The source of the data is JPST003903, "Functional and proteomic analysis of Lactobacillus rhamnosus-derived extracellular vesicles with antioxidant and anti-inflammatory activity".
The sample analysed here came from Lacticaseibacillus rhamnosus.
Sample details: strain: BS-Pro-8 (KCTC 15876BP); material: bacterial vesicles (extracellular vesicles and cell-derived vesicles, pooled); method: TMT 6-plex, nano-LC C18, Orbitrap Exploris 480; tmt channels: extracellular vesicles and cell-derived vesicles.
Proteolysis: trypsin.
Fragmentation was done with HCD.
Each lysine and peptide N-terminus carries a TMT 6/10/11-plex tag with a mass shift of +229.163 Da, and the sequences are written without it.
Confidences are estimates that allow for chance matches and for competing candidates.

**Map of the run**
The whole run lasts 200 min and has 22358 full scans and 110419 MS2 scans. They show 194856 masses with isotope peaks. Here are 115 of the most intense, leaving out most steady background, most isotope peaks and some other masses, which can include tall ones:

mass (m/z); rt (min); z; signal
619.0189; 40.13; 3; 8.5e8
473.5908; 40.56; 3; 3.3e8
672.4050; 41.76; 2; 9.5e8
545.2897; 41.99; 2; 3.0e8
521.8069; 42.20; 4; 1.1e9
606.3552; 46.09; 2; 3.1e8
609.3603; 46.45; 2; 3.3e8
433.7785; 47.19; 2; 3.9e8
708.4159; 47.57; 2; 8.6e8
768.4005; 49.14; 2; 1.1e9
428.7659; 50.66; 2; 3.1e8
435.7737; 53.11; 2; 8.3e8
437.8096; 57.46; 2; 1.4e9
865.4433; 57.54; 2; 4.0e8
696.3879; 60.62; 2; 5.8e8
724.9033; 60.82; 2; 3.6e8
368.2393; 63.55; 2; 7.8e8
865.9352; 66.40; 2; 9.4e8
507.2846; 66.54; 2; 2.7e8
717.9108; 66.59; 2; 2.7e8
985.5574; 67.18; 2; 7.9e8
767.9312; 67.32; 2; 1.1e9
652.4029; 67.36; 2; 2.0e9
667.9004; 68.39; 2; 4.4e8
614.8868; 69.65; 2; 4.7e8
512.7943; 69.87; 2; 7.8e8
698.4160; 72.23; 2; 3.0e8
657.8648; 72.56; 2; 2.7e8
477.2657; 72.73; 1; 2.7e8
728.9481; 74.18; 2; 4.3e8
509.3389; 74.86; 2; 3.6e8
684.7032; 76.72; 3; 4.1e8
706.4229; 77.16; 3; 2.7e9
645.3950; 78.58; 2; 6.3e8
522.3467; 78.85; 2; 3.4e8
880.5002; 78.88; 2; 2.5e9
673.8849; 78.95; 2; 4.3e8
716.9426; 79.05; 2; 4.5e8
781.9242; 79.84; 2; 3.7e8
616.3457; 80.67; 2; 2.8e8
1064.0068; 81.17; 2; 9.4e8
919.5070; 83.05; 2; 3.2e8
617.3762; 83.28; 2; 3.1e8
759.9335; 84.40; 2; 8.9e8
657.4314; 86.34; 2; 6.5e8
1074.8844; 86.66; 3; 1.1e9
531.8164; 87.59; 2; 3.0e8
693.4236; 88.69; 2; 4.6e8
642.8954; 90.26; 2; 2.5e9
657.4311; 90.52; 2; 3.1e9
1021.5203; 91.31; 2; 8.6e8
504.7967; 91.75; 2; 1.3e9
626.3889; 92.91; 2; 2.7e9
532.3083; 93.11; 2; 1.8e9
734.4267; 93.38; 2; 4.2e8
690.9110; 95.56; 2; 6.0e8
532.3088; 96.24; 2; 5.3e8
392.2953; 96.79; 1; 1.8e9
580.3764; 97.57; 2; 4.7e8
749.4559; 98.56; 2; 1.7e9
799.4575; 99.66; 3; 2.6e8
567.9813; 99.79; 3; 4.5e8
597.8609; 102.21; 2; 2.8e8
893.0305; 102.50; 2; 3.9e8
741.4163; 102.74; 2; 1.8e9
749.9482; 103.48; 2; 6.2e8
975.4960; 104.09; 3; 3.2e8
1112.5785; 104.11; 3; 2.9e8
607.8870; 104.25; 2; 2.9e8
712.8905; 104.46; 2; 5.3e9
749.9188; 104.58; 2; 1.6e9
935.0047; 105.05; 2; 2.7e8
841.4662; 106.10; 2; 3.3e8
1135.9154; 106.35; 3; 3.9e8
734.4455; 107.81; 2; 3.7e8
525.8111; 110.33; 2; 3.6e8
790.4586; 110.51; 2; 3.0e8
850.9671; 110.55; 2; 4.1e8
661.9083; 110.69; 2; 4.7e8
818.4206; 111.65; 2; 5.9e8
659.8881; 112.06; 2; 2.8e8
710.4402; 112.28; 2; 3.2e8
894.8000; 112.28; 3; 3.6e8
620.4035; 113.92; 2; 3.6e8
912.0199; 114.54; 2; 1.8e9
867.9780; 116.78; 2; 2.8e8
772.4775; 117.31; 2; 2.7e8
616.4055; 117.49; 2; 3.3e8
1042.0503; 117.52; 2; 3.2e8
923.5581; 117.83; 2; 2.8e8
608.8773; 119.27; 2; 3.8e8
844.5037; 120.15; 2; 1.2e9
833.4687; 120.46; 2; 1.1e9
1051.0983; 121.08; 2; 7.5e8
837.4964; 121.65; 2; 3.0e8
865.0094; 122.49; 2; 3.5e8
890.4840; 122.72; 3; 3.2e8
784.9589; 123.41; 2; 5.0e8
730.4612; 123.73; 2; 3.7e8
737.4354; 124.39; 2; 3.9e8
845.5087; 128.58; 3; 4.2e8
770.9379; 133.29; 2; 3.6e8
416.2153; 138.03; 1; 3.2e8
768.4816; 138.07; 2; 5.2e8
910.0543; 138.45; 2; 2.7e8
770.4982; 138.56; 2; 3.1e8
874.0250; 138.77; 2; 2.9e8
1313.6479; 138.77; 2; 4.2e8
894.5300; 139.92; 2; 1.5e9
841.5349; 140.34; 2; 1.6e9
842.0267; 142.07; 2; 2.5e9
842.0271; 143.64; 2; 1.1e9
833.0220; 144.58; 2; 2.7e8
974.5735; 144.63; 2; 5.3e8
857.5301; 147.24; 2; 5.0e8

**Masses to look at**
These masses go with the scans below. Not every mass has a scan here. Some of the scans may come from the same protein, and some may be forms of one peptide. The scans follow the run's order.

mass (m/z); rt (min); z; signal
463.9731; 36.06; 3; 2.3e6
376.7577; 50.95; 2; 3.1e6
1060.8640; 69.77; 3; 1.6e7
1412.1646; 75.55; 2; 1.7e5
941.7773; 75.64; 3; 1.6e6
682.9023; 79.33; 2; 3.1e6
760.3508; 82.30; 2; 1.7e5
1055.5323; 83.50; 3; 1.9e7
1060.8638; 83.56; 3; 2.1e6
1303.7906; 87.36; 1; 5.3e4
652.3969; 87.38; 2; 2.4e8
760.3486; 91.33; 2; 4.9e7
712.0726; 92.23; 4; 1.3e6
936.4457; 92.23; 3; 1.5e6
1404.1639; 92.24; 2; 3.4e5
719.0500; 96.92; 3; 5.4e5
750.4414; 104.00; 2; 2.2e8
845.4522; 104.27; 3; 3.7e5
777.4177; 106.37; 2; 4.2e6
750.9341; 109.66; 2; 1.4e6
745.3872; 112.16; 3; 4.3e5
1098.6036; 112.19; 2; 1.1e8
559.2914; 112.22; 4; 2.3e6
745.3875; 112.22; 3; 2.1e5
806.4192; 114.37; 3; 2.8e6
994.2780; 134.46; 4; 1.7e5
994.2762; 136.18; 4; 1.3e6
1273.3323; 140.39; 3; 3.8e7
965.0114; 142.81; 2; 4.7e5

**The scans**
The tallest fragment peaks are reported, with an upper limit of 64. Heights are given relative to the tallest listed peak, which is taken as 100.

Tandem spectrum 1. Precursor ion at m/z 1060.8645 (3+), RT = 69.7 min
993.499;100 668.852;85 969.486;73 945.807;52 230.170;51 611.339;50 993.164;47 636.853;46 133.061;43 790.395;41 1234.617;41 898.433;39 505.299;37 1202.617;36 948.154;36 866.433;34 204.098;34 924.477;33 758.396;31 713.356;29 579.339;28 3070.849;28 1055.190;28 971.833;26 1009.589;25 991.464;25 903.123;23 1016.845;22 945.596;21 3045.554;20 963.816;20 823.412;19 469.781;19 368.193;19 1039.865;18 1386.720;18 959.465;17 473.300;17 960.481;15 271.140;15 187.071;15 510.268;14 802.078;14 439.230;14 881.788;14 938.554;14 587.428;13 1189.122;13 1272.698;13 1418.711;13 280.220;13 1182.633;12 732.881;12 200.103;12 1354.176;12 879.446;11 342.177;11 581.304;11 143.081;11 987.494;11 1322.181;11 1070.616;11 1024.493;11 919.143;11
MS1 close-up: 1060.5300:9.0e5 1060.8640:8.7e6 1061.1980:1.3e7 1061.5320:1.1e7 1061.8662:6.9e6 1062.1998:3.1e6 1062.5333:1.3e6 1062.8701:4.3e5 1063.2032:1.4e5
Explained peaks: 133.061 [y1]; 187.071 [y2-NH3]; 204.098 [y2]; 230.170 [intact tag]; 271.140 [AAQ internal]; 342.177 [AAQA internal]; 368.193 [PAAQ internal]; 439.230 [PAAQA internal]; 469.781 [b4^2+]; 505.299 [b5^2+]; 510.268 [PAAQAA internal]; 587.428 [b1]; 611.339 [b7^2+]; 668.852 [b8^2+]; 713.356 [y8]; 732.881 [b9^2+]; 790.395 [b10^2+]; 898.433 [b12^2+]; 938.554 [b4]; 945.596 [b5-CH4SO]; 991.464 [b14^2+]; 1009.589 [b5]; 1055.190 [prec-NH3^3+]; 1070.616 [y9]; 1182.633 [y10-NH3]; 1234.617 [b16^2+]; 1272.698 [b8-CH4SO]; 1354.176 [b19^2+]
What it could be:
1. KM[+15.9949]GFAPDDQDTDADEKPAAQAAAN - high
From: ATP synthase subunit beta (atpD, A0A171J9P8)

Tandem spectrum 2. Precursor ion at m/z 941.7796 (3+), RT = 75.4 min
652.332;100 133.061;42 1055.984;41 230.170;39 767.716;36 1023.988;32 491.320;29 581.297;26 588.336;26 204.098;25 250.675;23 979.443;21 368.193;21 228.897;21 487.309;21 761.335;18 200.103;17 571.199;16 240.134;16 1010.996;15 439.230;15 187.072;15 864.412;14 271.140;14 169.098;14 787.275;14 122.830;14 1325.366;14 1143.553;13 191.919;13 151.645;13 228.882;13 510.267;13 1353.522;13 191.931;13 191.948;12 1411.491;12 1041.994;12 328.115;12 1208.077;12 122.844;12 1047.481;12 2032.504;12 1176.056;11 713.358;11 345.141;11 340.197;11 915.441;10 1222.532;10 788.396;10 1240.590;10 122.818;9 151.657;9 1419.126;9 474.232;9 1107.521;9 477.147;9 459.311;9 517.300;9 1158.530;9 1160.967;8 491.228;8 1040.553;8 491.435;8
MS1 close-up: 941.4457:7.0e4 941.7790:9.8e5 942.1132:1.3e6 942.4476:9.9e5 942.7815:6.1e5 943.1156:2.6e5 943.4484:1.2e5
Compared with scan 1, the neutral mass is about 357.25 Da lighter. Recurring here: scan 1's y1, y2 and y8. Shifted by that mass, divided by the ion's charge: scan 1's b4 to 581.297 (b3 here), b5 to 652.332 (b4 here), b16^2+ to 1055.984 (b15^2+ here).
Explained peaks: 133.061 [y1]; 187.072 [y2-NH3]; 204.098 [y2]; 230.170 [intact tag]; 240.134 [PAA internal]; 271.140 [AAQ internal]; 328.115 [PDD internal]; 345.141 [QDT internal]; 368.193 [PAAQ internal]; 439.230 [PAAQA internal]; 474.232 [y5]; 510.267 [PAAQAA internal]; 517.300 [b3-CH4SO]; 571.199 [PDDQD internal]; 581.297 [b3]; 588.336 [b4-CH4SO]; 652.332 [b4]; 713.358 [y8]; 864.412 [b6]; 915.441 [b7-CH4SO]; 979.443 [b7]; 1047.481 [b15-NH3^2+]; 1055.984 [b15^2+]; 1158.530 [b9-CH4SO]; 1222.532 [b9]
What it could be:
1. M[+15.9949]GFAPDDQDTDADEKPAAQAAAN - fairly high
From: ATP synthase subunit beta (atpD, A0A171J9P8)

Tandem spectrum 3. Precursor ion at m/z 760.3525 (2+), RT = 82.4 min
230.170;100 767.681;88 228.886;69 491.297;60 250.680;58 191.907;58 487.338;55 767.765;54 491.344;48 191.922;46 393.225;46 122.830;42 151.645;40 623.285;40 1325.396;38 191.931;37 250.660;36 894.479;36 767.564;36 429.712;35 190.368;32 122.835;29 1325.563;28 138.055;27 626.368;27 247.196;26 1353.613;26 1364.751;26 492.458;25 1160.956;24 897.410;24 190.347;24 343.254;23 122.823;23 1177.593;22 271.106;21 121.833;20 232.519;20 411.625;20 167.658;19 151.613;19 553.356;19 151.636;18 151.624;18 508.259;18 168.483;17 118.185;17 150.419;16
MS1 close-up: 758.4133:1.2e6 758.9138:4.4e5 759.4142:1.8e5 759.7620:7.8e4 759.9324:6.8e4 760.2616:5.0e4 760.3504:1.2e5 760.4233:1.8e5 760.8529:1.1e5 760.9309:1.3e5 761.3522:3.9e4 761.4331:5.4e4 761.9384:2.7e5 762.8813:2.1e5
Explained peaks: 230.170 [intact tag]; 393.225 [y3]; 508.259 [b2]; 623.285 [b3]; 897.410 [y7]
What it could be:
1. YDDYPEDAFR - fairly high
From: ATP synthase subunit beta (atpD, A0A171J9P8)

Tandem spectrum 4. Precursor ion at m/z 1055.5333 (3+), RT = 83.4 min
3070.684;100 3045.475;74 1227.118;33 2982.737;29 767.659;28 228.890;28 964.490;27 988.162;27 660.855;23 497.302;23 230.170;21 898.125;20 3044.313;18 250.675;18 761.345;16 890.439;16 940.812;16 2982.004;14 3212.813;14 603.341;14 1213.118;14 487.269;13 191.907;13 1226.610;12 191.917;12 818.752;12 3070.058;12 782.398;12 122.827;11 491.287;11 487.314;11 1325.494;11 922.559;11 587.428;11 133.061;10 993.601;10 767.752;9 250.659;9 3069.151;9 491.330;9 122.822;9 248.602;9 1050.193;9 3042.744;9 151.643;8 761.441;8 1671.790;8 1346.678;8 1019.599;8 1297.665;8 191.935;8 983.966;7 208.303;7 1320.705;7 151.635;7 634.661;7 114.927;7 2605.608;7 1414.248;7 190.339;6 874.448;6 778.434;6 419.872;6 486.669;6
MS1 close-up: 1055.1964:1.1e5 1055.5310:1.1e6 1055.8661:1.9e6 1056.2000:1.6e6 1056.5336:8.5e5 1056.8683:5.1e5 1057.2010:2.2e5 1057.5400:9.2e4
Against scan 1, this peptide measures about 15.99 Da lighter. Shared peaks include scan 1's b1 and y1. Moved by the same mass, divided by the ion's charge: that scan's b4 to 922.559, b5 to 993.601, b5^2+ to 497.302, b7^2+ to 603.341, b8^2+ to 660.855.
Explained peaks: 133.061 [y1]; 230.170 [intact tag]; 497.302 [b5^2+]; 587.428 [b1]; 603.341 [b7^2+]; 660.855 [b8^2+]; 782.398 [b10^2+]; 890.439 [b12^2+]; 922.559 [b4]; 993.601 [b5]; 1226.610 [b16^2+]; 1227.118 [b16^2+ 13C]; 1297.665 [y11-NH3]; 1320.705 [b8]
What it could be:
1. KMGFAPDDQDTDADEKPAAQAAAN - fairly high
From: ATP synthase subunit beta (atpD, A0A171J9P8)

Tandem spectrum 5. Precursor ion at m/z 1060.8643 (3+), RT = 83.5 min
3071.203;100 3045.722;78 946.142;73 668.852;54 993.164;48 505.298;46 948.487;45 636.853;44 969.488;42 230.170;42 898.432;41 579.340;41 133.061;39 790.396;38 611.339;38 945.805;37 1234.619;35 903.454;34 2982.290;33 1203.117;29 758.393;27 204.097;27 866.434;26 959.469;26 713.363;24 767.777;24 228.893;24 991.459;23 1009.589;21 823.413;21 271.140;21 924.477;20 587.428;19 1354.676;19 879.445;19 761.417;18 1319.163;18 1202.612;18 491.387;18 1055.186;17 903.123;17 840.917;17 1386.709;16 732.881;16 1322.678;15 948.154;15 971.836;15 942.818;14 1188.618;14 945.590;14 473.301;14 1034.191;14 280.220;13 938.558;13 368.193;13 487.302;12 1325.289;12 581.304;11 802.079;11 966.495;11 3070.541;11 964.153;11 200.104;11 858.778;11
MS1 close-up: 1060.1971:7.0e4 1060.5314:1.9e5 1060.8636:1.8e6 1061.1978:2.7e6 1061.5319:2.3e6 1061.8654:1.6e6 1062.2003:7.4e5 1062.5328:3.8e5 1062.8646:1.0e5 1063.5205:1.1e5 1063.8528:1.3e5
The same precursor as scan 1, but 14 min later. Shared peaks include that scan's b9^2+, b10^2+, b12^2+, b14^2+, b16^2+, y1, y2 and y8.
Explained peaks: 133.061 [y1]; 204.097 [y2]; 230.170 [intact tag]; 271.140 [AAQ internal]; 368.193 [PAAQ internal]; 505.298 [b5^2+]; 587.428 [b1]; 611.339 [b7^2+]; 668.852 [b8^2+]; 713.363 [y8]; 732.881 [b9^2+]; 790.396 [b10^2+]; 840.917 [b11^2+]; 898.432 [b12^2+]; 938.558 [b4]; 945.590 [b5-CH4SO]; 991.459 [b14^2+]; 1009.589 [b5]; 1055.186 [prec-NH3^3+]; 1234.619 [b16^2+]
What it could be:
1. KM[+15.9949]GFAPDDQDTDADEKPAAQAAAN - high
From: ATP synthase subunit beta (atpD, A0A171J9P8)

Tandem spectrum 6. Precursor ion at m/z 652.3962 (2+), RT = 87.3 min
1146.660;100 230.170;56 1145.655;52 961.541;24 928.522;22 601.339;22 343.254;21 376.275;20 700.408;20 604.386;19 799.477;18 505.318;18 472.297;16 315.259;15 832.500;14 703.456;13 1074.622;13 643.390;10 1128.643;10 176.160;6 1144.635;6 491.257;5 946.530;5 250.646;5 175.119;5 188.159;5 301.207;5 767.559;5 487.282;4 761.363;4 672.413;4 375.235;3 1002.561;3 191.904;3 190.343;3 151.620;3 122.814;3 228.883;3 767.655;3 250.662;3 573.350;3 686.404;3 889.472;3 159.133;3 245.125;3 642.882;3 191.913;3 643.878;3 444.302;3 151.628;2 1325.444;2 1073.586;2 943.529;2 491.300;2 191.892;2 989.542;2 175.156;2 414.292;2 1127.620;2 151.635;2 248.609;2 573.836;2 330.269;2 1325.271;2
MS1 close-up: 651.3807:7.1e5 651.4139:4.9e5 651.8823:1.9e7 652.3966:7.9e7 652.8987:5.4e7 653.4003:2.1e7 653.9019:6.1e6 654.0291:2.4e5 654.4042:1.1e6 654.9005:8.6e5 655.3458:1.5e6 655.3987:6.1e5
Explained peaks: 230.170 [intact tag]; 315.259 [a1]; 343.254 [b1]; 376.275 [y1]; 444.302 [a2]; 472.297 [b2]; 505.318 [y2]; 573.350 [a3]; 601.339 [b3]; 604.386 [y3]; 643.390 [prec-H2O^2+]; 643.878 [prec-NH3^2+]; 672.413 [a4]; 700.408 [b4]; 703.456 [y4]; 799.477 [b5]; 832.500 [y5]; 928.522 [b6]; 943.529 [y6-H2O]; 961.541 [y6]
What it could be:
1. IEEVVEK - high
From: ATP synthase subunit beta (atpD, A0A171J9P8)
Apparently also in the isolation window: AINSALELSR (2+, m/z 651.88): 175.119 [y1]; 375.235 [y3]; 414.292 [b2]; 686.404 [b5]; 889.472 [y8]; 1002.561 [y9]; 1128.643 [b9]

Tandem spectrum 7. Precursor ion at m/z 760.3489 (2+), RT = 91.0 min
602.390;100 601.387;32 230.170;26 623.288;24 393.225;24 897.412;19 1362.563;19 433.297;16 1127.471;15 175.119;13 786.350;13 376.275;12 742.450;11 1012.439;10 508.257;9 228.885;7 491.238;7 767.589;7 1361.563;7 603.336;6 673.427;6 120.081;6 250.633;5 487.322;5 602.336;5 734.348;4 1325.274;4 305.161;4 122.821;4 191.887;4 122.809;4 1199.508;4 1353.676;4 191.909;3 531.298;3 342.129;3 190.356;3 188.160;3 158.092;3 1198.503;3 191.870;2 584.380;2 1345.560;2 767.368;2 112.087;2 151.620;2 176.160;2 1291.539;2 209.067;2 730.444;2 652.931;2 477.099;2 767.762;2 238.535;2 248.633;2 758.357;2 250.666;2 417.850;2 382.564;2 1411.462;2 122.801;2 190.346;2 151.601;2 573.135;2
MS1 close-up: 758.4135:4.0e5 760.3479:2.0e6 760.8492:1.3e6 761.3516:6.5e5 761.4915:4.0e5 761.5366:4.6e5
The same precursor as scan 3, but 9 min later. The peaks in common include that scan's b2, b3, y3 and y7.
Explained peaks: 112.087 [Imm-R-NH3]; 120.081 [Imm-F]; 158.092 [y1-NH3]; 175.119 [y1]; 230.170 [intact tag]; 305.161 [y2-NH3]; 342.129 [PED internal]; 393.225 [y3]; 508.257 [b2]; 623.288 [b3]; 734.348 [y6]; 758.357 [a4]; 786.350 [b4]; 897.412 [y7]; 1012.439 [b6]; 1127.471 [b7]; 1198.503 [b8]; 1199.508 [b8 13C]; 1345.560 [b9]
What it could be:
1. YDDYPEDAFR - high
From: ATP synthase subunit beta (atpD, A0A171J9P8)

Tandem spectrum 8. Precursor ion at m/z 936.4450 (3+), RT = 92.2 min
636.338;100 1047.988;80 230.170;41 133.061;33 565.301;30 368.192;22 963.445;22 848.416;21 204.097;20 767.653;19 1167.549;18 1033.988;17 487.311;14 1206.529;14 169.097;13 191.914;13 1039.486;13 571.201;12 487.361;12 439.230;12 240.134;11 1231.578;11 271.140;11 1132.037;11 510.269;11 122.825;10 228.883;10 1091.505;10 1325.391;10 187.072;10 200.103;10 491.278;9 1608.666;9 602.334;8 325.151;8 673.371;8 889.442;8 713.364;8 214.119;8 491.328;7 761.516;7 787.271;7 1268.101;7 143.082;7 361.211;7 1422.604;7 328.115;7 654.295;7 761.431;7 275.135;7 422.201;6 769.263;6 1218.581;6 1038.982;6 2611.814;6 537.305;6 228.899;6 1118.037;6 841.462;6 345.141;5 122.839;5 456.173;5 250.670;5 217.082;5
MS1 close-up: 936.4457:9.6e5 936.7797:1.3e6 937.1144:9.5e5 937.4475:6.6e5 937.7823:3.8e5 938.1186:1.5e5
Relative to scan 2, the neutral mass is about 16.00 Da lighter. The peaks in common include that scan's y1, y2 and y8. Moved by the same mass: scan 2's b3 to 565.301, b4 to 636.338, b6 to 848.416, b7 to 963.445, b9 to 1206.529.
Explained peaks: 133.061 [y1]; 143.082 [AA internal]; 169.097 [AP internal]; 187.072 [y2-NH3]; 200.103 [AQ internal]; 204.097 [y2]; 214.119 [AAA internal]; 217.082 [DT internal]; 230.170 [intact tag]; 240.134 [PAA internal]; 271.140 [AAQ internal]; 275.135 [y3]; 328.115 [PDD internal]; 345.141 [QDT internal]; 361.211 [b1]; 368.192 [PAAQ internal]; 439.230 [PAAQA internal]; 456.173 [PDDQ internal]; 487.311 [EK internal]; 510.269 [PAAQAA internal]; 537.305 [a3]; 565.301 [b3]; 571.201 [PDDQD internal]; 602.334 [DEK internal]; 636.338 [b4]; 673.371 [ADEK internal]; 713.364 [y8]; 848.416 [b6]; 963.445 [b7]; 1038.982 [b15-H2O^2+]; 1039.486 [b15-H2O^2+ 13C]; 1047.988 [b15^2+]; 1091.505 [b8]; 1132.037 [b17^2+]; 1167.549 [b18^2+]; 1206.529 [b9]; 1231.578 [b19^2+]; 1422.604 [b11]; 1608.666 [b13]
What it could be:
1. MGFAPDDQDTDADEKPAAQAAAN - high
From: ATP synthase subunit beta (atpD, A0A171J9P8)

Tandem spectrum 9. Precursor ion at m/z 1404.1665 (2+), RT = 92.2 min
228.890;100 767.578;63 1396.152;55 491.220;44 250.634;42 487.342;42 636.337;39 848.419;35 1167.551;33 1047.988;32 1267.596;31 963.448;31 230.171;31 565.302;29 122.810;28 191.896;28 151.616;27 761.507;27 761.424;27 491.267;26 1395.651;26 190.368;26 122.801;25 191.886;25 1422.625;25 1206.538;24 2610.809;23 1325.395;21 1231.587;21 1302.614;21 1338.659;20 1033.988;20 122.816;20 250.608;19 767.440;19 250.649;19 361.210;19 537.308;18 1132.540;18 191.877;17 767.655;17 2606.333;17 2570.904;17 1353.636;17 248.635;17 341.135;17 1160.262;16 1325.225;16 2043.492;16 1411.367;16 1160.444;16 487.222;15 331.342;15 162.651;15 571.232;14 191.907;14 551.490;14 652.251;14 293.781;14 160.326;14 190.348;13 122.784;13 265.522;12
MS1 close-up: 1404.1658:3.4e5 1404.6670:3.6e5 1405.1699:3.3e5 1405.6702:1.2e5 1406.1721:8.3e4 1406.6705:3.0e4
The same neutral mass as scan 8, in a different charge state and at about the same time. Recurring here: scan 8's b4, b6, b7, b9, b11, b15^2+, b18^2+ and b19^2+.
Explained peaks: 230.171 [intact tag]; 361.210 [b1]; 537.308 [a3]; 565.302 [b3]; 636.337 [b4]; 848.419 [b6]; 963.448 [b7]; 1047.988 [b15^2+]; 1167.551 [b18^2+]; 1206.538 [b9]; 1231.587 [b19^2+]; 1302.614 [b21^2+]; 1395.651 [prec-NH3^2+]; 1396.152 [prec-NH3^2+ 13C]; 1422.625 [b11]
What it could be:
1. MGFAPDDQDTDADEKPAAQAAAN - high
From: ATP synthase subunit beta (atpD, A0A171J9P8)

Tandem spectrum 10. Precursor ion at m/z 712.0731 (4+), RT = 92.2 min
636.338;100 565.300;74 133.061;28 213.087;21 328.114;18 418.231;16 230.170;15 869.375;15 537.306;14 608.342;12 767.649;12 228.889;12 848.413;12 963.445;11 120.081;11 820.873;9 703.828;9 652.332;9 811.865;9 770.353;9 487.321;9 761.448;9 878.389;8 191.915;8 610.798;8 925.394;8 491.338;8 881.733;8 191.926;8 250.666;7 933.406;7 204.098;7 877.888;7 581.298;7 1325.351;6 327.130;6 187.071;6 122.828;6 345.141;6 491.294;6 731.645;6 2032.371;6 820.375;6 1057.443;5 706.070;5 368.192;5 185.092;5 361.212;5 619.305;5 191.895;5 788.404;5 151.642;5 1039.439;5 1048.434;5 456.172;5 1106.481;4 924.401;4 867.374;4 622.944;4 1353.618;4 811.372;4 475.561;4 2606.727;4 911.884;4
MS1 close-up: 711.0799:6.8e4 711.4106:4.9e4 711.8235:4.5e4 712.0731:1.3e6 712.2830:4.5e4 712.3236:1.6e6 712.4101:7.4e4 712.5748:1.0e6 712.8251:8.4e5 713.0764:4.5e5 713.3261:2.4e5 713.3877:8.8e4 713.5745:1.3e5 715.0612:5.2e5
Compared with scan 9, the neutral mass is about 37.94 Da heavier. Shared peaks include that scan's b1, b3, b4, b6 and b7.
Explained peaks: 120.081 [Imm-F]; 133.061 [y1]; 185.092 [PD-CO internal]; 187.071 [y2-NH3]; 204.098 [y2]; 213.087 [PD internal]; 230.170 [intact tag]; 327.130 [QDT-H2O internal]; 328.114 [PDD internal]; 345.141 [QDT internal]; 361.212 [b1]; 368.192 [PAAQ internal]; 418.231 [b2]; 456.172 [PDDQ internal]; 537.306 [a3]; 565.300 [b3]; 608.342 [a4]; 610.798 [y10-NH3^2+]; 619.305 [y10^2+]; 636.338 [b4]; 703.828 [y12-NH3^2+]; 811.372 [y14-H2O^2+]; 811.865 [y14-NH3^2+]; 820.375 [y14^2+]; 820.873 [y14^2+ 13C]; 848.413 [b6]; 869.375 [y15-NH3^2+]; 877.888 [y15^2+]; 878.389 [y15^2+ 13C]; 933.406 [y16-NH3^2+]; 963.445 [b7]; 1048.434 [y18-NH3^2+]; 1106.481 [b16-H2O^2+]
What it could be:
1. MGFAPDDQDTDADEKPAAQAAAN with a calcium ion in place of two protons (+37.947 Da) (unlocalised) - fairly high
From: ATP synthase subunit beta (atpD, A0A171J9P8)

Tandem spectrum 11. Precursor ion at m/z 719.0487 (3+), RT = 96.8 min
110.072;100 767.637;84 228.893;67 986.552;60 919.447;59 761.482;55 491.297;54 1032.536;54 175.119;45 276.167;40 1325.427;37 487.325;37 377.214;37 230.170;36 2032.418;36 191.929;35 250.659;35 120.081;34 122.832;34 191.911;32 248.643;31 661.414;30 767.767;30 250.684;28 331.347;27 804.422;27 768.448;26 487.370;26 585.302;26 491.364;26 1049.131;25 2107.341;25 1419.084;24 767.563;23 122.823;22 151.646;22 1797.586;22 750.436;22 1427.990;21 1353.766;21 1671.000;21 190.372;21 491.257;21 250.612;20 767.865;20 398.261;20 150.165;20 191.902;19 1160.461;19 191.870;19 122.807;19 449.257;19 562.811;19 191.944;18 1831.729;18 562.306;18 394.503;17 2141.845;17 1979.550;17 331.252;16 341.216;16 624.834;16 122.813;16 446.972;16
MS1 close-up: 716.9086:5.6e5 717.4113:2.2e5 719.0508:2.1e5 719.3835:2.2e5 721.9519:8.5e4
Explained peaks: 110.072 [Imm-H]; 120.081 [Imm-F]; 175.119 [y1]; 230.170 [intact tag]; 398.261 [b2]; 562.306 [b9^2+]; 562.811 [b9^2+ 13C]; 585.302 [y10^2+]; 750.436 [b6-H2O]; 768.448 [b6]; 804.422 [y7]; 919.447 [y8]; 986.552 [b8]; 1032.536 [y9]
What it could be:
1. PAPATTFAHLDATTNLER - fairly high
From: ATP synthase subunit beta (atpD, A0A171J9P8)

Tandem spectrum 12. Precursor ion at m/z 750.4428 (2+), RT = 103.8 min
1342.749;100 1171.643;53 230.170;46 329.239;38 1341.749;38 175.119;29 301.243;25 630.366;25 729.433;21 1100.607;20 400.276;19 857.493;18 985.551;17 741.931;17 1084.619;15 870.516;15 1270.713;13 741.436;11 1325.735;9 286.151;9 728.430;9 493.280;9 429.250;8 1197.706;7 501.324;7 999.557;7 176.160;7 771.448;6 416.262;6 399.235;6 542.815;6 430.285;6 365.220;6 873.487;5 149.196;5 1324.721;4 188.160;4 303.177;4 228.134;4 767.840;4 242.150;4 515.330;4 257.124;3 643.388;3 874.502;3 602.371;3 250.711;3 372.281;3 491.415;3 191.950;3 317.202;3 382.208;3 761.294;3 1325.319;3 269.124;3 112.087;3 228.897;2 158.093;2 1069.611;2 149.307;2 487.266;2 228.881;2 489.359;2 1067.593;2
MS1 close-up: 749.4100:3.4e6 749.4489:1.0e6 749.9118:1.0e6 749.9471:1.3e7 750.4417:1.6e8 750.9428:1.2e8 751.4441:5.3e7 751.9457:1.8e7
Explained peaks: 112.087 [Imm-R-NH3]; 158.093 [y1-NH3]; 175.119 [y1]; 228.134 [VQ internal]; 230.170 [intact tag]; 242.150 [LQ internal]; 257.124 [QQ internal]; 286.151 [y2-NH3]; 301.243 [a1]; 303.177 [y2]; 329.239 [b1]; 372.281 [a2]; 399.235 [y3-NH3]; 400.276 [b2]; 416.262 [y3]; 501.324 [b3]; 515.330 [y4]; 602.371 [a4]; 630.366 [b4]; 643.388 [y5]; 729.433 [b5]; 741.436 [prec-H2O^2+]; 741.931 [prec-NH3^2+]; 771.448 [y6]; 857.493 [b6]; 870.516 [y7]; 985.551 [b7]; 999.557 [y8]; 1067.593 [b8-NH3]; 1084.619 [b8]; 1100.607 [y9]; 1171.643 [y10]; 1197.706 [b9]
What it could be:
1. VATEVQQVLQR - high
From: ATP synthase subunit beta (atpD, A0A171J9P8)

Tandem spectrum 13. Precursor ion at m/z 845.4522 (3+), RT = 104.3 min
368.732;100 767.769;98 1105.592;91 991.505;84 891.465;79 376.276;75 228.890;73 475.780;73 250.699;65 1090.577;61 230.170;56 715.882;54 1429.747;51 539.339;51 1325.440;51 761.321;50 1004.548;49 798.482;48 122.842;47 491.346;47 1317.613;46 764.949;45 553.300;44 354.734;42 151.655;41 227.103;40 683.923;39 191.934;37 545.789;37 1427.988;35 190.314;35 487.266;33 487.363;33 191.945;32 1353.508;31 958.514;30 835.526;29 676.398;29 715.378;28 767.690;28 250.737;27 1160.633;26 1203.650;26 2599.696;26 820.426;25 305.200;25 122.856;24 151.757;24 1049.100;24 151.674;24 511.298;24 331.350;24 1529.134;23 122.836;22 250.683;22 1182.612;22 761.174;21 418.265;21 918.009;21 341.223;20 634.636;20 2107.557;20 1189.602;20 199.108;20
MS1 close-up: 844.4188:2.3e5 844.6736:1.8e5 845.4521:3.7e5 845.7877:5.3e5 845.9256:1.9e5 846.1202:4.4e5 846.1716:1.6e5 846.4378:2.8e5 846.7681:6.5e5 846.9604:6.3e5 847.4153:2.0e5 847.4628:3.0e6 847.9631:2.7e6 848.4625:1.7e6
Explained peaks: 230.170 [intact tag]; 376.276 [y1]; 539.339 [y2]; 545.789 [y7^2+]; 676.398 [y3]; 715.378 [y10^2+]; 820.426 [b6]; 891.465 [b7]; 991.505 [y6]; 1004.548 [b8]; 1090.577 [y7]; 1105.592 [b9]; 1203.650 [y8]; 1429.747 [y10]
What it could be:
1. LESSSSALTPEIVGEEHYK - high
From: ATP synthase subunit beta (atpD, A0A171J9P8)

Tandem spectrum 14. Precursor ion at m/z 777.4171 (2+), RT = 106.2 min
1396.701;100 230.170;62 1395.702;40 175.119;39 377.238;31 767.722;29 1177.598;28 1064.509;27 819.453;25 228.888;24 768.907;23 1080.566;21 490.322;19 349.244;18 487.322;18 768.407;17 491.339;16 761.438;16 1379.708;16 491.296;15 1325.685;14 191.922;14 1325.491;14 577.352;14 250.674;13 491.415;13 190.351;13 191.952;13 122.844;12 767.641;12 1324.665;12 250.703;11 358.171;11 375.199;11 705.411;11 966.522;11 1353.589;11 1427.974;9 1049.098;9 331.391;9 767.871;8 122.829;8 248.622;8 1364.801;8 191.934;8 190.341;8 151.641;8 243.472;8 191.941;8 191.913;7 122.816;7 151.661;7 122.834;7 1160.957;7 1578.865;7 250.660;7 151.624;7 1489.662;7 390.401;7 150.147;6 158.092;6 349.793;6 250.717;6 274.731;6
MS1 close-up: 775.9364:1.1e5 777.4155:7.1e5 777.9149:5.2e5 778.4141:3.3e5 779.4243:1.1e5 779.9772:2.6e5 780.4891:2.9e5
Explained peaks: 158.092 [y1-NH3]; 175.119 [y1]; 230.170 [intact tag]; 349.244 [a1]; 358.171 [y3-NH3]; 375.199 [y3]; 377.238 [b1]; 490.322 [b2]; 577.352 [b3]; 705.411 [b4]; 768.407 [prec-H2O^2+]; 768.907 [prec-NH3^2+]; 819.453 [b5]; 966.522 [b6]; 1064.509 [y9]; 1080.566 [b7]; 1177.598 [y10]; 1379.708 [b10]
What it could be:
1. FLSQNFNVAER - high
From: ATP synthase subunit beta (atpD, A0A171J9P8)

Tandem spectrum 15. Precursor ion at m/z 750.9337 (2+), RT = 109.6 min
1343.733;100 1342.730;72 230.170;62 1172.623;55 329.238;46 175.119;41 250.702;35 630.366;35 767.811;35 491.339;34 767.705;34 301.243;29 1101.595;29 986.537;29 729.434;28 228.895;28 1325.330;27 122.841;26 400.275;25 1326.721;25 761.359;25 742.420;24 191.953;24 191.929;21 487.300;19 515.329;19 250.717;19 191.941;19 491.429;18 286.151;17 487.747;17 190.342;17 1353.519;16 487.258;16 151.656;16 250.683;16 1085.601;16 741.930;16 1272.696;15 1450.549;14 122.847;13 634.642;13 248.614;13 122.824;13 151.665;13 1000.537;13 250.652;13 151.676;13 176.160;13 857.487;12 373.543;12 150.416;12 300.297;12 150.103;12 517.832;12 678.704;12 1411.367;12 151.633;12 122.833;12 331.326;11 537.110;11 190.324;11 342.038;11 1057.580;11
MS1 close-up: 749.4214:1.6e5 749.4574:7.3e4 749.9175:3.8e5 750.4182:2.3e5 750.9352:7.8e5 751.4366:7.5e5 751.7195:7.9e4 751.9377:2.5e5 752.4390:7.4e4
Relative to scan 12, the neutral mass is about 0.98 Da heavier. Shared peaks include that scan's b1, b2, b4, b5, b6, y1 and y4. Moved by the same mass: scan 12's b7 to 986.537, b8 to 1085.601, y8 to 1000.537, y9 to 1101.595, y10 to 1172.623.
Explained peaks: 175.119 [y1]; 230.170 [intact tag]; 286.151 [y2-NH3]; 301.243 [a1]; 329.238 [b1]; 400.275 [b2]; 515.329 [y4]; 630.366 [b4]; 729.434 [b5]; 741.930 [prec-H2O^2+]; 742.420 [prec-NH3^2+]; 857.487 [b6]; 986.537 [b7]; 1000.537 [y8]; 1085.601 [b8]; 1101.595 [y9]; 1172.623 [y10]
What it could be:
1. VATEVQQ[+0.9840]VLQR - fairly high
From: ATP synthase subunit beta (atpD, A0A171J9P8)

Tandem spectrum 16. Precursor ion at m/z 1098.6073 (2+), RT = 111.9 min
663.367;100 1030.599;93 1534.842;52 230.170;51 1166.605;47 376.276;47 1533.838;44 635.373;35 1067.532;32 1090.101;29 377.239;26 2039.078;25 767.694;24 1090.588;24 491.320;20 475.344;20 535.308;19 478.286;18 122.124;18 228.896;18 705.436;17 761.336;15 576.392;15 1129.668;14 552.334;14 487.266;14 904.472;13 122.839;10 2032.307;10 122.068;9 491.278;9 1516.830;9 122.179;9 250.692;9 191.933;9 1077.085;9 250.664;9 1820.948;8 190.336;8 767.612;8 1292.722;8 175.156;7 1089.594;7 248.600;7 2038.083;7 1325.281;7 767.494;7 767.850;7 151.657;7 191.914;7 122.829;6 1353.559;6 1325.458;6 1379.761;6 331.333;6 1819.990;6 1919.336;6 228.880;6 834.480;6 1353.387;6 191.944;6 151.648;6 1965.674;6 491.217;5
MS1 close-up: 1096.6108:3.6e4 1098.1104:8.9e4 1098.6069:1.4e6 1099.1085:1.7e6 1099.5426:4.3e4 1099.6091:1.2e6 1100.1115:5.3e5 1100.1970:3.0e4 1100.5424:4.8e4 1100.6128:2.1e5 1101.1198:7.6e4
Explained peaks: 230.170 [intact tag]; 376.276 [y1]; 377.239 [b1]; 475.344 [y2]; 478.286 [b2]; 535.308 [b3]; 576.392 [y3]; 635.373 [a4]; 663.367 [b4]; 705.436 [y4]; 834.480 [y5]; 904.472 [b7]; 1030.599 [y7]; 1067.532 [b8]; 1089.594 [prec-H2O^2+]; 1129.668 [y8]; 1166.605 [b9]; 1292.722 [y9]; 1379.761 [y10]; 1533.838 [y12]; 1534.842 [y12 13C]
What it could be:
1. FTGQPGSYVPVEETVK - high
From: ATP synthase subunit beta (atpD, A0A171J9P8)

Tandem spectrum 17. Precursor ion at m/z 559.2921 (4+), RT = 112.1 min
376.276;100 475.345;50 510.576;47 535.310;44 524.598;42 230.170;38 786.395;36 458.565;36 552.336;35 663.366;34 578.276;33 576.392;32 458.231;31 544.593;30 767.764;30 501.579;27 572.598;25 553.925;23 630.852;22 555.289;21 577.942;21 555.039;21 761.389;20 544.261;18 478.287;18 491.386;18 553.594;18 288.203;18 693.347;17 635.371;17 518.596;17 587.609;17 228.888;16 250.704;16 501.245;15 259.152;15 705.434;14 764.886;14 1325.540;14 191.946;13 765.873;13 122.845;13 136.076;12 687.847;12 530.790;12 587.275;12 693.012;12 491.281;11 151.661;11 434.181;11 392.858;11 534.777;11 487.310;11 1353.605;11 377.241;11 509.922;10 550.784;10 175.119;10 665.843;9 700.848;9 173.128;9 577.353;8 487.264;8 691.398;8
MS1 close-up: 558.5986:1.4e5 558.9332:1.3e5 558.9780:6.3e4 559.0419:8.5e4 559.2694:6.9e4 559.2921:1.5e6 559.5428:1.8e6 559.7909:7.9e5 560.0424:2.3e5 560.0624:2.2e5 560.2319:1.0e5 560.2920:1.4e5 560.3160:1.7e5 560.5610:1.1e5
Against scan 16, this peptide measures about 37.94 Da heavier. Shared peaks include that scan's b1, b2, b3, b4, y1, y2, y3 and y4.
Explained peaks: 136.076 [Imm-Y]; 230.170 [intact tag]; 376.276 [y1]; 377.241 [b1]; 475.345 [y2]; 478.287 [b2]; 534.777 [y7^2+]; 535.310 [b3]; 555.039 [prec-NH3^4+]; 555.289 [prec-NH3^4+ 13C]; 576.392 [y3]; 635.371 [a4]; 663.366 [b4]; 665.843 [y9^2+]; 700.848 [y10-NH3^2+]; 705.434 [y4]; 786.395 [y12^2+]
What it could be:
1. FTGQPGSYVPVEETVK plus a calcium ion in place of two protons (+37.947 Da), site not determined - fairly high
From: ATP synthase subunit beta (atpD, A0A171J9P8)

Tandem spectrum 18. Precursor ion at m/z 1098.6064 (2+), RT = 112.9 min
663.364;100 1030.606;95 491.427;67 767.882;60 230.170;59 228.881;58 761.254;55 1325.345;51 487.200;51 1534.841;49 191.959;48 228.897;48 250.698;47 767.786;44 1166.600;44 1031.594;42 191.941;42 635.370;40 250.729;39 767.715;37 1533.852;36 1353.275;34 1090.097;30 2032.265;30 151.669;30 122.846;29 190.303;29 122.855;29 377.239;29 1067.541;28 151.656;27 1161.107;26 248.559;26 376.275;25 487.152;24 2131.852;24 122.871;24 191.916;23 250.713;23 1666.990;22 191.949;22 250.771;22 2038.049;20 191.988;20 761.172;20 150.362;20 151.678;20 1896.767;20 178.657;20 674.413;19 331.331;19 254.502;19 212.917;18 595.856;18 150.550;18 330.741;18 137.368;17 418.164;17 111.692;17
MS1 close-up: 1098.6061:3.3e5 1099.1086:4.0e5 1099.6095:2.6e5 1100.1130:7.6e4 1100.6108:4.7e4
The same precursor as scan 16. Recurring here: scan 16's b1, b4, b8, b9, y1, y7 and y12.
Explained peaks: 230.170 [intact tag]; 376.275 [y1]; 377.239 [b1]; 635.370 [a4]; 663.364 [b4]; 1030.606 [y7]; 1067.541 [b8]; 1090.097 [prec-NH3^2+]; 1166.600 [b9]; 1533.852 [y12]
What it could be:
1. FTGQPGSYVPVEETVK - fairly high
From: ATP synthase subunit beta (atpD, A0A171J9P8)

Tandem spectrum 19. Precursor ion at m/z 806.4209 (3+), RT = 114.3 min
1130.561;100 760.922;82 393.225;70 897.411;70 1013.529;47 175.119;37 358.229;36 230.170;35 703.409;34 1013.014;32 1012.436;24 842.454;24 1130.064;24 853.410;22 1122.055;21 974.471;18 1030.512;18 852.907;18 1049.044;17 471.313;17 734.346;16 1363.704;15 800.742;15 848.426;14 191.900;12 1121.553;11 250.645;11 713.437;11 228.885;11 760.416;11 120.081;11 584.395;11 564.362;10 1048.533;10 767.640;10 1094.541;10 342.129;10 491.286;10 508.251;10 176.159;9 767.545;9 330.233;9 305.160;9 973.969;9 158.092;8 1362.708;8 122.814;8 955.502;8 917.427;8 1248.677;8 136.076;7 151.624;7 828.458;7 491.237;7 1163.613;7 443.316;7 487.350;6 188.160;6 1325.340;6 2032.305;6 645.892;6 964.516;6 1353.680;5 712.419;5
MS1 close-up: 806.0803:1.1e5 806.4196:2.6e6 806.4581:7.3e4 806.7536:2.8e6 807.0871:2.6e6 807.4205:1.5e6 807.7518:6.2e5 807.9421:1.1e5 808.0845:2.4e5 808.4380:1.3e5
Against scan 7, this peptide measures about 897.56 Da heavier. Shared peaks include that scan's y1, y3, y6 and y7.
Explained peaks: 120.081 [Imm-F]; 136.076 [Imm-Y]; 158.092 [y1-NH3]; 175.119 [y1]; 230.170 [intact tag]; 305.160 [y2-NH3]; 330.233 [a1]; 342.129 [PED internal]; 358.229 [b1]; 393.225 [y3]; 443.316 [a2]; 471.313 [b2]; 508.251 [y4]; 564.362 [b6^2+]; 584.395 [b3]; 645.892 [b7^2+]; 703.409 [b8^2+]; 713.437 [b4]; 734.346 [y6]; 760.922 [b9^2+]; 800.742 [prec-NH3^3+]; 842.454 [b10^2+]; 852.907 [y12^2+]; 853.410 [y12^2+ 13C]; 897.411 [y7]; 917.427 [y13^2+]; 955.502 [b12^2+]; 973.969 [y14^2+]; 974.471 [y14^2+ 13C]; 1012.436 [y8]; 1013.014 [b13^2+]; 1030.512 [y15^2+]; 1048.533 [b14^2+]
What it could be:
1. QILEGKYDDYPEDAFR - high
From: ATP synthase subunit beta (atpD, A0A171J9P8)

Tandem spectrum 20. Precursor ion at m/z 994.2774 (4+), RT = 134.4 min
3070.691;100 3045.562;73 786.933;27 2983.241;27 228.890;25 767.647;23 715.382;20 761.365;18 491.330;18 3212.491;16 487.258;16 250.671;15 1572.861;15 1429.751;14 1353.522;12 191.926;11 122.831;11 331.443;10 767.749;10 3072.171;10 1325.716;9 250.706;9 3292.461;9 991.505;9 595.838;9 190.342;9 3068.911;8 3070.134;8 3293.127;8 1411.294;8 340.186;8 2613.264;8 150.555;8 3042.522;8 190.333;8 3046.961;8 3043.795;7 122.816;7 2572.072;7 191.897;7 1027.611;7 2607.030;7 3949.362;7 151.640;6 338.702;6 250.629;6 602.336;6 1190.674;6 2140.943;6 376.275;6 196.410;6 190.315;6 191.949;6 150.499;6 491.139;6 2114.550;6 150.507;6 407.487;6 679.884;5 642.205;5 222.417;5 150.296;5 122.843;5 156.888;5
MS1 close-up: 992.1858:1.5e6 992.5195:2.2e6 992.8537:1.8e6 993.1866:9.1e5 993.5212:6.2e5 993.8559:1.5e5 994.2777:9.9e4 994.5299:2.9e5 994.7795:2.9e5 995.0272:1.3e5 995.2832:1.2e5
Against scan 13, this peptide measures about 1439.75 Da heavier. Recurring here: scan 13's y1, y6, y10 and y10^2+.
Explained peaks: 338.702 [y3^2+]; 340.186 [PLE internal]; 376.275 [y1]; 595.838 [b8^2+]; 602.336 [y8^2+]; 679.884 [b10^2+]; 715.382 [y10^2+]; 786.933 [b12^2+]; 991.505 [y6]; 1027.611 [b7]; 1190.674 [b8]; 1429.751 [y10]; 1572.861 [b12]; 3042.522 [y26-H2O]
What it could be:
1. RLTEQGIYPAVDPLESSSSALTPEIVGEEHYK - fairly high
From: ATP synthase subunit beta (atpD, A0A171J9P8)

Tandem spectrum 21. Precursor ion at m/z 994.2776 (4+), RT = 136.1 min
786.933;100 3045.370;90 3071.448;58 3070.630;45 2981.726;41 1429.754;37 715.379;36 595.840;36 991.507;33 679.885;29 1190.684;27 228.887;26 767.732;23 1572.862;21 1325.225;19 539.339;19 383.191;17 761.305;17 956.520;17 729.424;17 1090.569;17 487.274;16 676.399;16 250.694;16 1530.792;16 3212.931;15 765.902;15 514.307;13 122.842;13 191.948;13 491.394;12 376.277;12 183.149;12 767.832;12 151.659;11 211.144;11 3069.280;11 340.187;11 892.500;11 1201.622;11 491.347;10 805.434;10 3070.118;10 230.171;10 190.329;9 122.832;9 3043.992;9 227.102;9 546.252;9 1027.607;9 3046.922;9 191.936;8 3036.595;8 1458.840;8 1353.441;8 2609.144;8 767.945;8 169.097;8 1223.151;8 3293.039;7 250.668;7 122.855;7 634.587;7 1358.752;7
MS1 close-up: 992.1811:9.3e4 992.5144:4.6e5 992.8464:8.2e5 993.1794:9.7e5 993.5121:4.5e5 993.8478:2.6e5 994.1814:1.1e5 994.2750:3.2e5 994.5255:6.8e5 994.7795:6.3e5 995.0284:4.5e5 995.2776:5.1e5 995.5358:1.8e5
The same precursor as scan 20, but 2 min later. Recurring here: scan 20's b8^2+, b10^2+, b12, b12^2+, y1, y6, y10 and y10^2+.
Explained peaks: 169.097 [PA internal]; 183.149 [PL-CO internal]; 211.144 [PL internal]; 227.102 [PE internal]; 230.171 [intact tag]; 340.187 [PLE internal]; 376.277 [y1]; 383.191 [PAVD internal]; 514.307 [b7^2+]; 539.339 [y2]; 595.840 [b8^2+]; 676.399 [y3]; 679.885 [b10^2+]; 715.379 [y10^2+]; 729.424 [b11^2+]; 765.902 [y11^2+]; 786.933 [b12^2+]; 805.434 [y4]; 956.520 [b15^2+]; 991.507 [y6]; 1027.607 [b7]; 1090.569 [y7]; 1190.684 [b8]; 1201.622 [y20^2+]; 1358.752 [b10]; 1429.754 [y10]; 1530.792 [y11]; 1572.862 [b12]
What it could be:
1. RLTEQGIYPAVDPLESSSSALTPEIVGEEHYK - fairly high
From: ATP synthase subunit beta (atpD, A0A171J9P8)

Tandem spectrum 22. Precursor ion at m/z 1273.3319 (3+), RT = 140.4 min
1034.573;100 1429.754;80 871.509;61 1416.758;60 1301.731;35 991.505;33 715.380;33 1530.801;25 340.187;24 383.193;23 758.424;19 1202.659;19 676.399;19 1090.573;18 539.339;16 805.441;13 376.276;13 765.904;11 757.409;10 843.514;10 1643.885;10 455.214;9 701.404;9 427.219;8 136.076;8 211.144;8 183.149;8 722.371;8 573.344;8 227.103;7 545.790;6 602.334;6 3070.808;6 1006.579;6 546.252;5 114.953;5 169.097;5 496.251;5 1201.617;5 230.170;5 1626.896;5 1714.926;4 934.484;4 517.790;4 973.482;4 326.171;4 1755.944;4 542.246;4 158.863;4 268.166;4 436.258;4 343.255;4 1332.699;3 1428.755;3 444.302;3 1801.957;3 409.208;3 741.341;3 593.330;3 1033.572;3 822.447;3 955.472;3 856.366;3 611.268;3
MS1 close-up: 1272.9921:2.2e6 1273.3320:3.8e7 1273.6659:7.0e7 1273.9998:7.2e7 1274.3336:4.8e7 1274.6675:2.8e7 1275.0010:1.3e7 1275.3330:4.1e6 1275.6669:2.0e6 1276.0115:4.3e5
Against scan 20, the neutral mass is about 156.11 Da lighter. The peaks in common include scan 20's y1, y6, y8^2+, y10 and y10^2+. Shifted by that mass: that scan's b7 to 871.509 (b6 here), b8 to 1034.573 (b7 here), b12 to 1416.758 (b11 here).
Explained peaks: 136.076 [Imm-Y]; 169.097 [PA internal]; 183.149 [PL-CO internal]; 211.144 [PL internal]; 227.103 [PE internal]; 230.170 [intact tag]; 268.166 [PAV internal]; 326.171 [DPL internal]; 340.187 [PLE internal]; 343.255 [b1]; 376.276 [y1]; 383.193 [PAVD internal]; 427.219 [PLES internal]; 444.302 [b2]; 455.214 [DPLE internal]; 496.251 [y6^2+]; 539.339 [y2]; 545.790 [y7^2+]; 573.344 [b3]; 593.330 [y8-H2O^2+]; 602.334 [y8^2+]; 676.399 [y3]; 701.404 [b4]; 715.380 [y10^2+]; 758.424 [b5]; 765.904 [y11^2+]; 805.441 [y4]; 822.447 [y12^2+]; 843.514 [a6]; 871.509 [b6]; 934.484 [y5]; 991.505 [y6]; 1006.579 [a7]; 1034.573 [b7]; 1090.573 [y7]; 1201.617 [y20^2+]; 1202.659 [b9]; 1301.731 [b10]; 1332.699 [y9]; 1416.758 [b11]; 1429.754 [y10]; 1530.801 [y11]; 1626.896 [b13]; 1643.885 [y12]; 1714.926 [y13]; 1755.944 [b14]; 1801.957 [y14]
What it could be:
1. LTEQGIYPAVDPLESSSSALTPEIVGEEHYK - high
From: ATP synthase subunit beta (atpD, A0A171J9P8)

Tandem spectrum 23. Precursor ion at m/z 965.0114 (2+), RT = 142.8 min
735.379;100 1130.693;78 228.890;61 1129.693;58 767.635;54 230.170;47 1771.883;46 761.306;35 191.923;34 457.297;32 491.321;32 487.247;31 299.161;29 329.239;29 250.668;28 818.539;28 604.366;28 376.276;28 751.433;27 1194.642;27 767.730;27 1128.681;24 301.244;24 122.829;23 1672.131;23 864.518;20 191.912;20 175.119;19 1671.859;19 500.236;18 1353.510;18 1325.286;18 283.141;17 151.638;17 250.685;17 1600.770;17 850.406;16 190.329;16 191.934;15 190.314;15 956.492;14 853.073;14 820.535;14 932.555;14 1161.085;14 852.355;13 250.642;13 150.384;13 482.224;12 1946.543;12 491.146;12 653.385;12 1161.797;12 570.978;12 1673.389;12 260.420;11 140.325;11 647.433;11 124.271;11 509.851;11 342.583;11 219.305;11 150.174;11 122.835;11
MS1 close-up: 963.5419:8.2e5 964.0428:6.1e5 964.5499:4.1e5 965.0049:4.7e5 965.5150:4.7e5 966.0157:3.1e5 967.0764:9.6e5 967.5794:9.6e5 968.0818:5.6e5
Explained peaks: 175.119 [y1]; 230.170 [intact tag]; 301.244 [a1]; 329.239 [b1]; 457.297 [b2]; 604.366 [b3]; 735.379 [y6]; 751.433 [b4]; 850.406 [y7]; 864.518 [b5]; 956.492 [prec-NH3^2+]; 1194.642 [b8]; 1600.770 [y13]
What it could be:
1. VQFFLSQN[+0.9840]FNVAER - high
From: ATP synthase subunit beta (atpD, A0A171J9P8)

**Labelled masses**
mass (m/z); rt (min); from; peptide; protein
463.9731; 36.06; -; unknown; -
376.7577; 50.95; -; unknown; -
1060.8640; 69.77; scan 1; KM[+15.9949]GFAPDDQDTDADEKPAAQAAAN; atpD
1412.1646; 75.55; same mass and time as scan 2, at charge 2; M[+15.9949]GFAPDDQDTDADEKPAAQAAAN; atpD
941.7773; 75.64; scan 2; M[+15.9949]GFAPDDQDTDADEKPAAQAAAN; atpD
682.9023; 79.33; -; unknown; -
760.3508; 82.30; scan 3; YDDYPEDAFR; atpD
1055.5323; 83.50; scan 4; KMGFAPDDQDTDADEKPAAQAAAN; atpD
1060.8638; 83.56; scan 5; KM[+15.9949]GFAPDDQDTDADEKPAAQAAAN; atpD
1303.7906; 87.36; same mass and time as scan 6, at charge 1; IEEVVEK; atpD
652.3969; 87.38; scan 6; IEEVVEK; atpD
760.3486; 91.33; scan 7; YDDYPEDAFR; atpD
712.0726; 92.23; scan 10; MGFAPDDQDTDADEKPAAQAAAN plus a calcium ion in place of two protons (+37.947 Da), site not determined; atpD
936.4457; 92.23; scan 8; MGFAPDDQDTDADEKPAAQAAAN; atpD
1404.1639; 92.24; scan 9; MGFAPDDQDTDADEKPAAQAAAN; atpD
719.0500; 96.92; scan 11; PAPATTFAHLDATTNLER; atpD
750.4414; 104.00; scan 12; VATEVQQVLQR; atpD
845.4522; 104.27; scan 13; LESSSSALTPEIVGEEHYK; atpD
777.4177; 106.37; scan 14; FLSQNFNVAER; atpD
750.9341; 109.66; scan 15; VATEVQQ[+0.9840]VLQR; atpD
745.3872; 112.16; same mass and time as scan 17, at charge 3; FTGQPGSYVPVEETVK with a calcium ion in place of two protons (+37.947 Da); the site is not settled; atpD
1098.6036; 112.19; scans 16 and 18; FTGQPGSYVPVEETVK; atpD
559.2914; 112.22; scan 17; FTGQPGSYVPVEETVK plus a calcium ion in place of two protons (+37.947 Da), site not determined; atpD
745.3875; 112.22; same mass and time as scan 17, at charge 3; FTGQPGSYVPVEETVK, carrying a calcium ion in place of two protons (+37.947 Da) at an undetermined site; atpD
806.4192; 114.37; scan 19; QILEGKYDDYPEDAFR; atpD
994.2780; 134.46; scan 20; RLTEQGIYPAVDPLESSSSALTPEIVGEEHYK; atpD
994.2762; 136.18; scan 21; RLTEQGIYPAVDPLESSSSALTPEIVGEEHYK; atpD
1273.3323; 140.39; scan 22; LTEQGIYPAVDPLESSSSALTPEIVGEEHYK; atpD
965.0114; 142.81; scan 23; VQFFLSQN[+0.9840]FNVAER; atpD

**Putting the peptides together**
- Scans 1, 2, 3, 4, 5, 6, 7, 8, 9, 10, 11, 12, 13, 14, 15, 16, 17, 18, 19, 20, 21, 22 and 23: 13 peptides of ATP synthase subunit beta (atpD, A0A171J9P8). These scans cover residues 313-373, 403-432, 436-451, 456-462 and 465-488 of its 488 residues.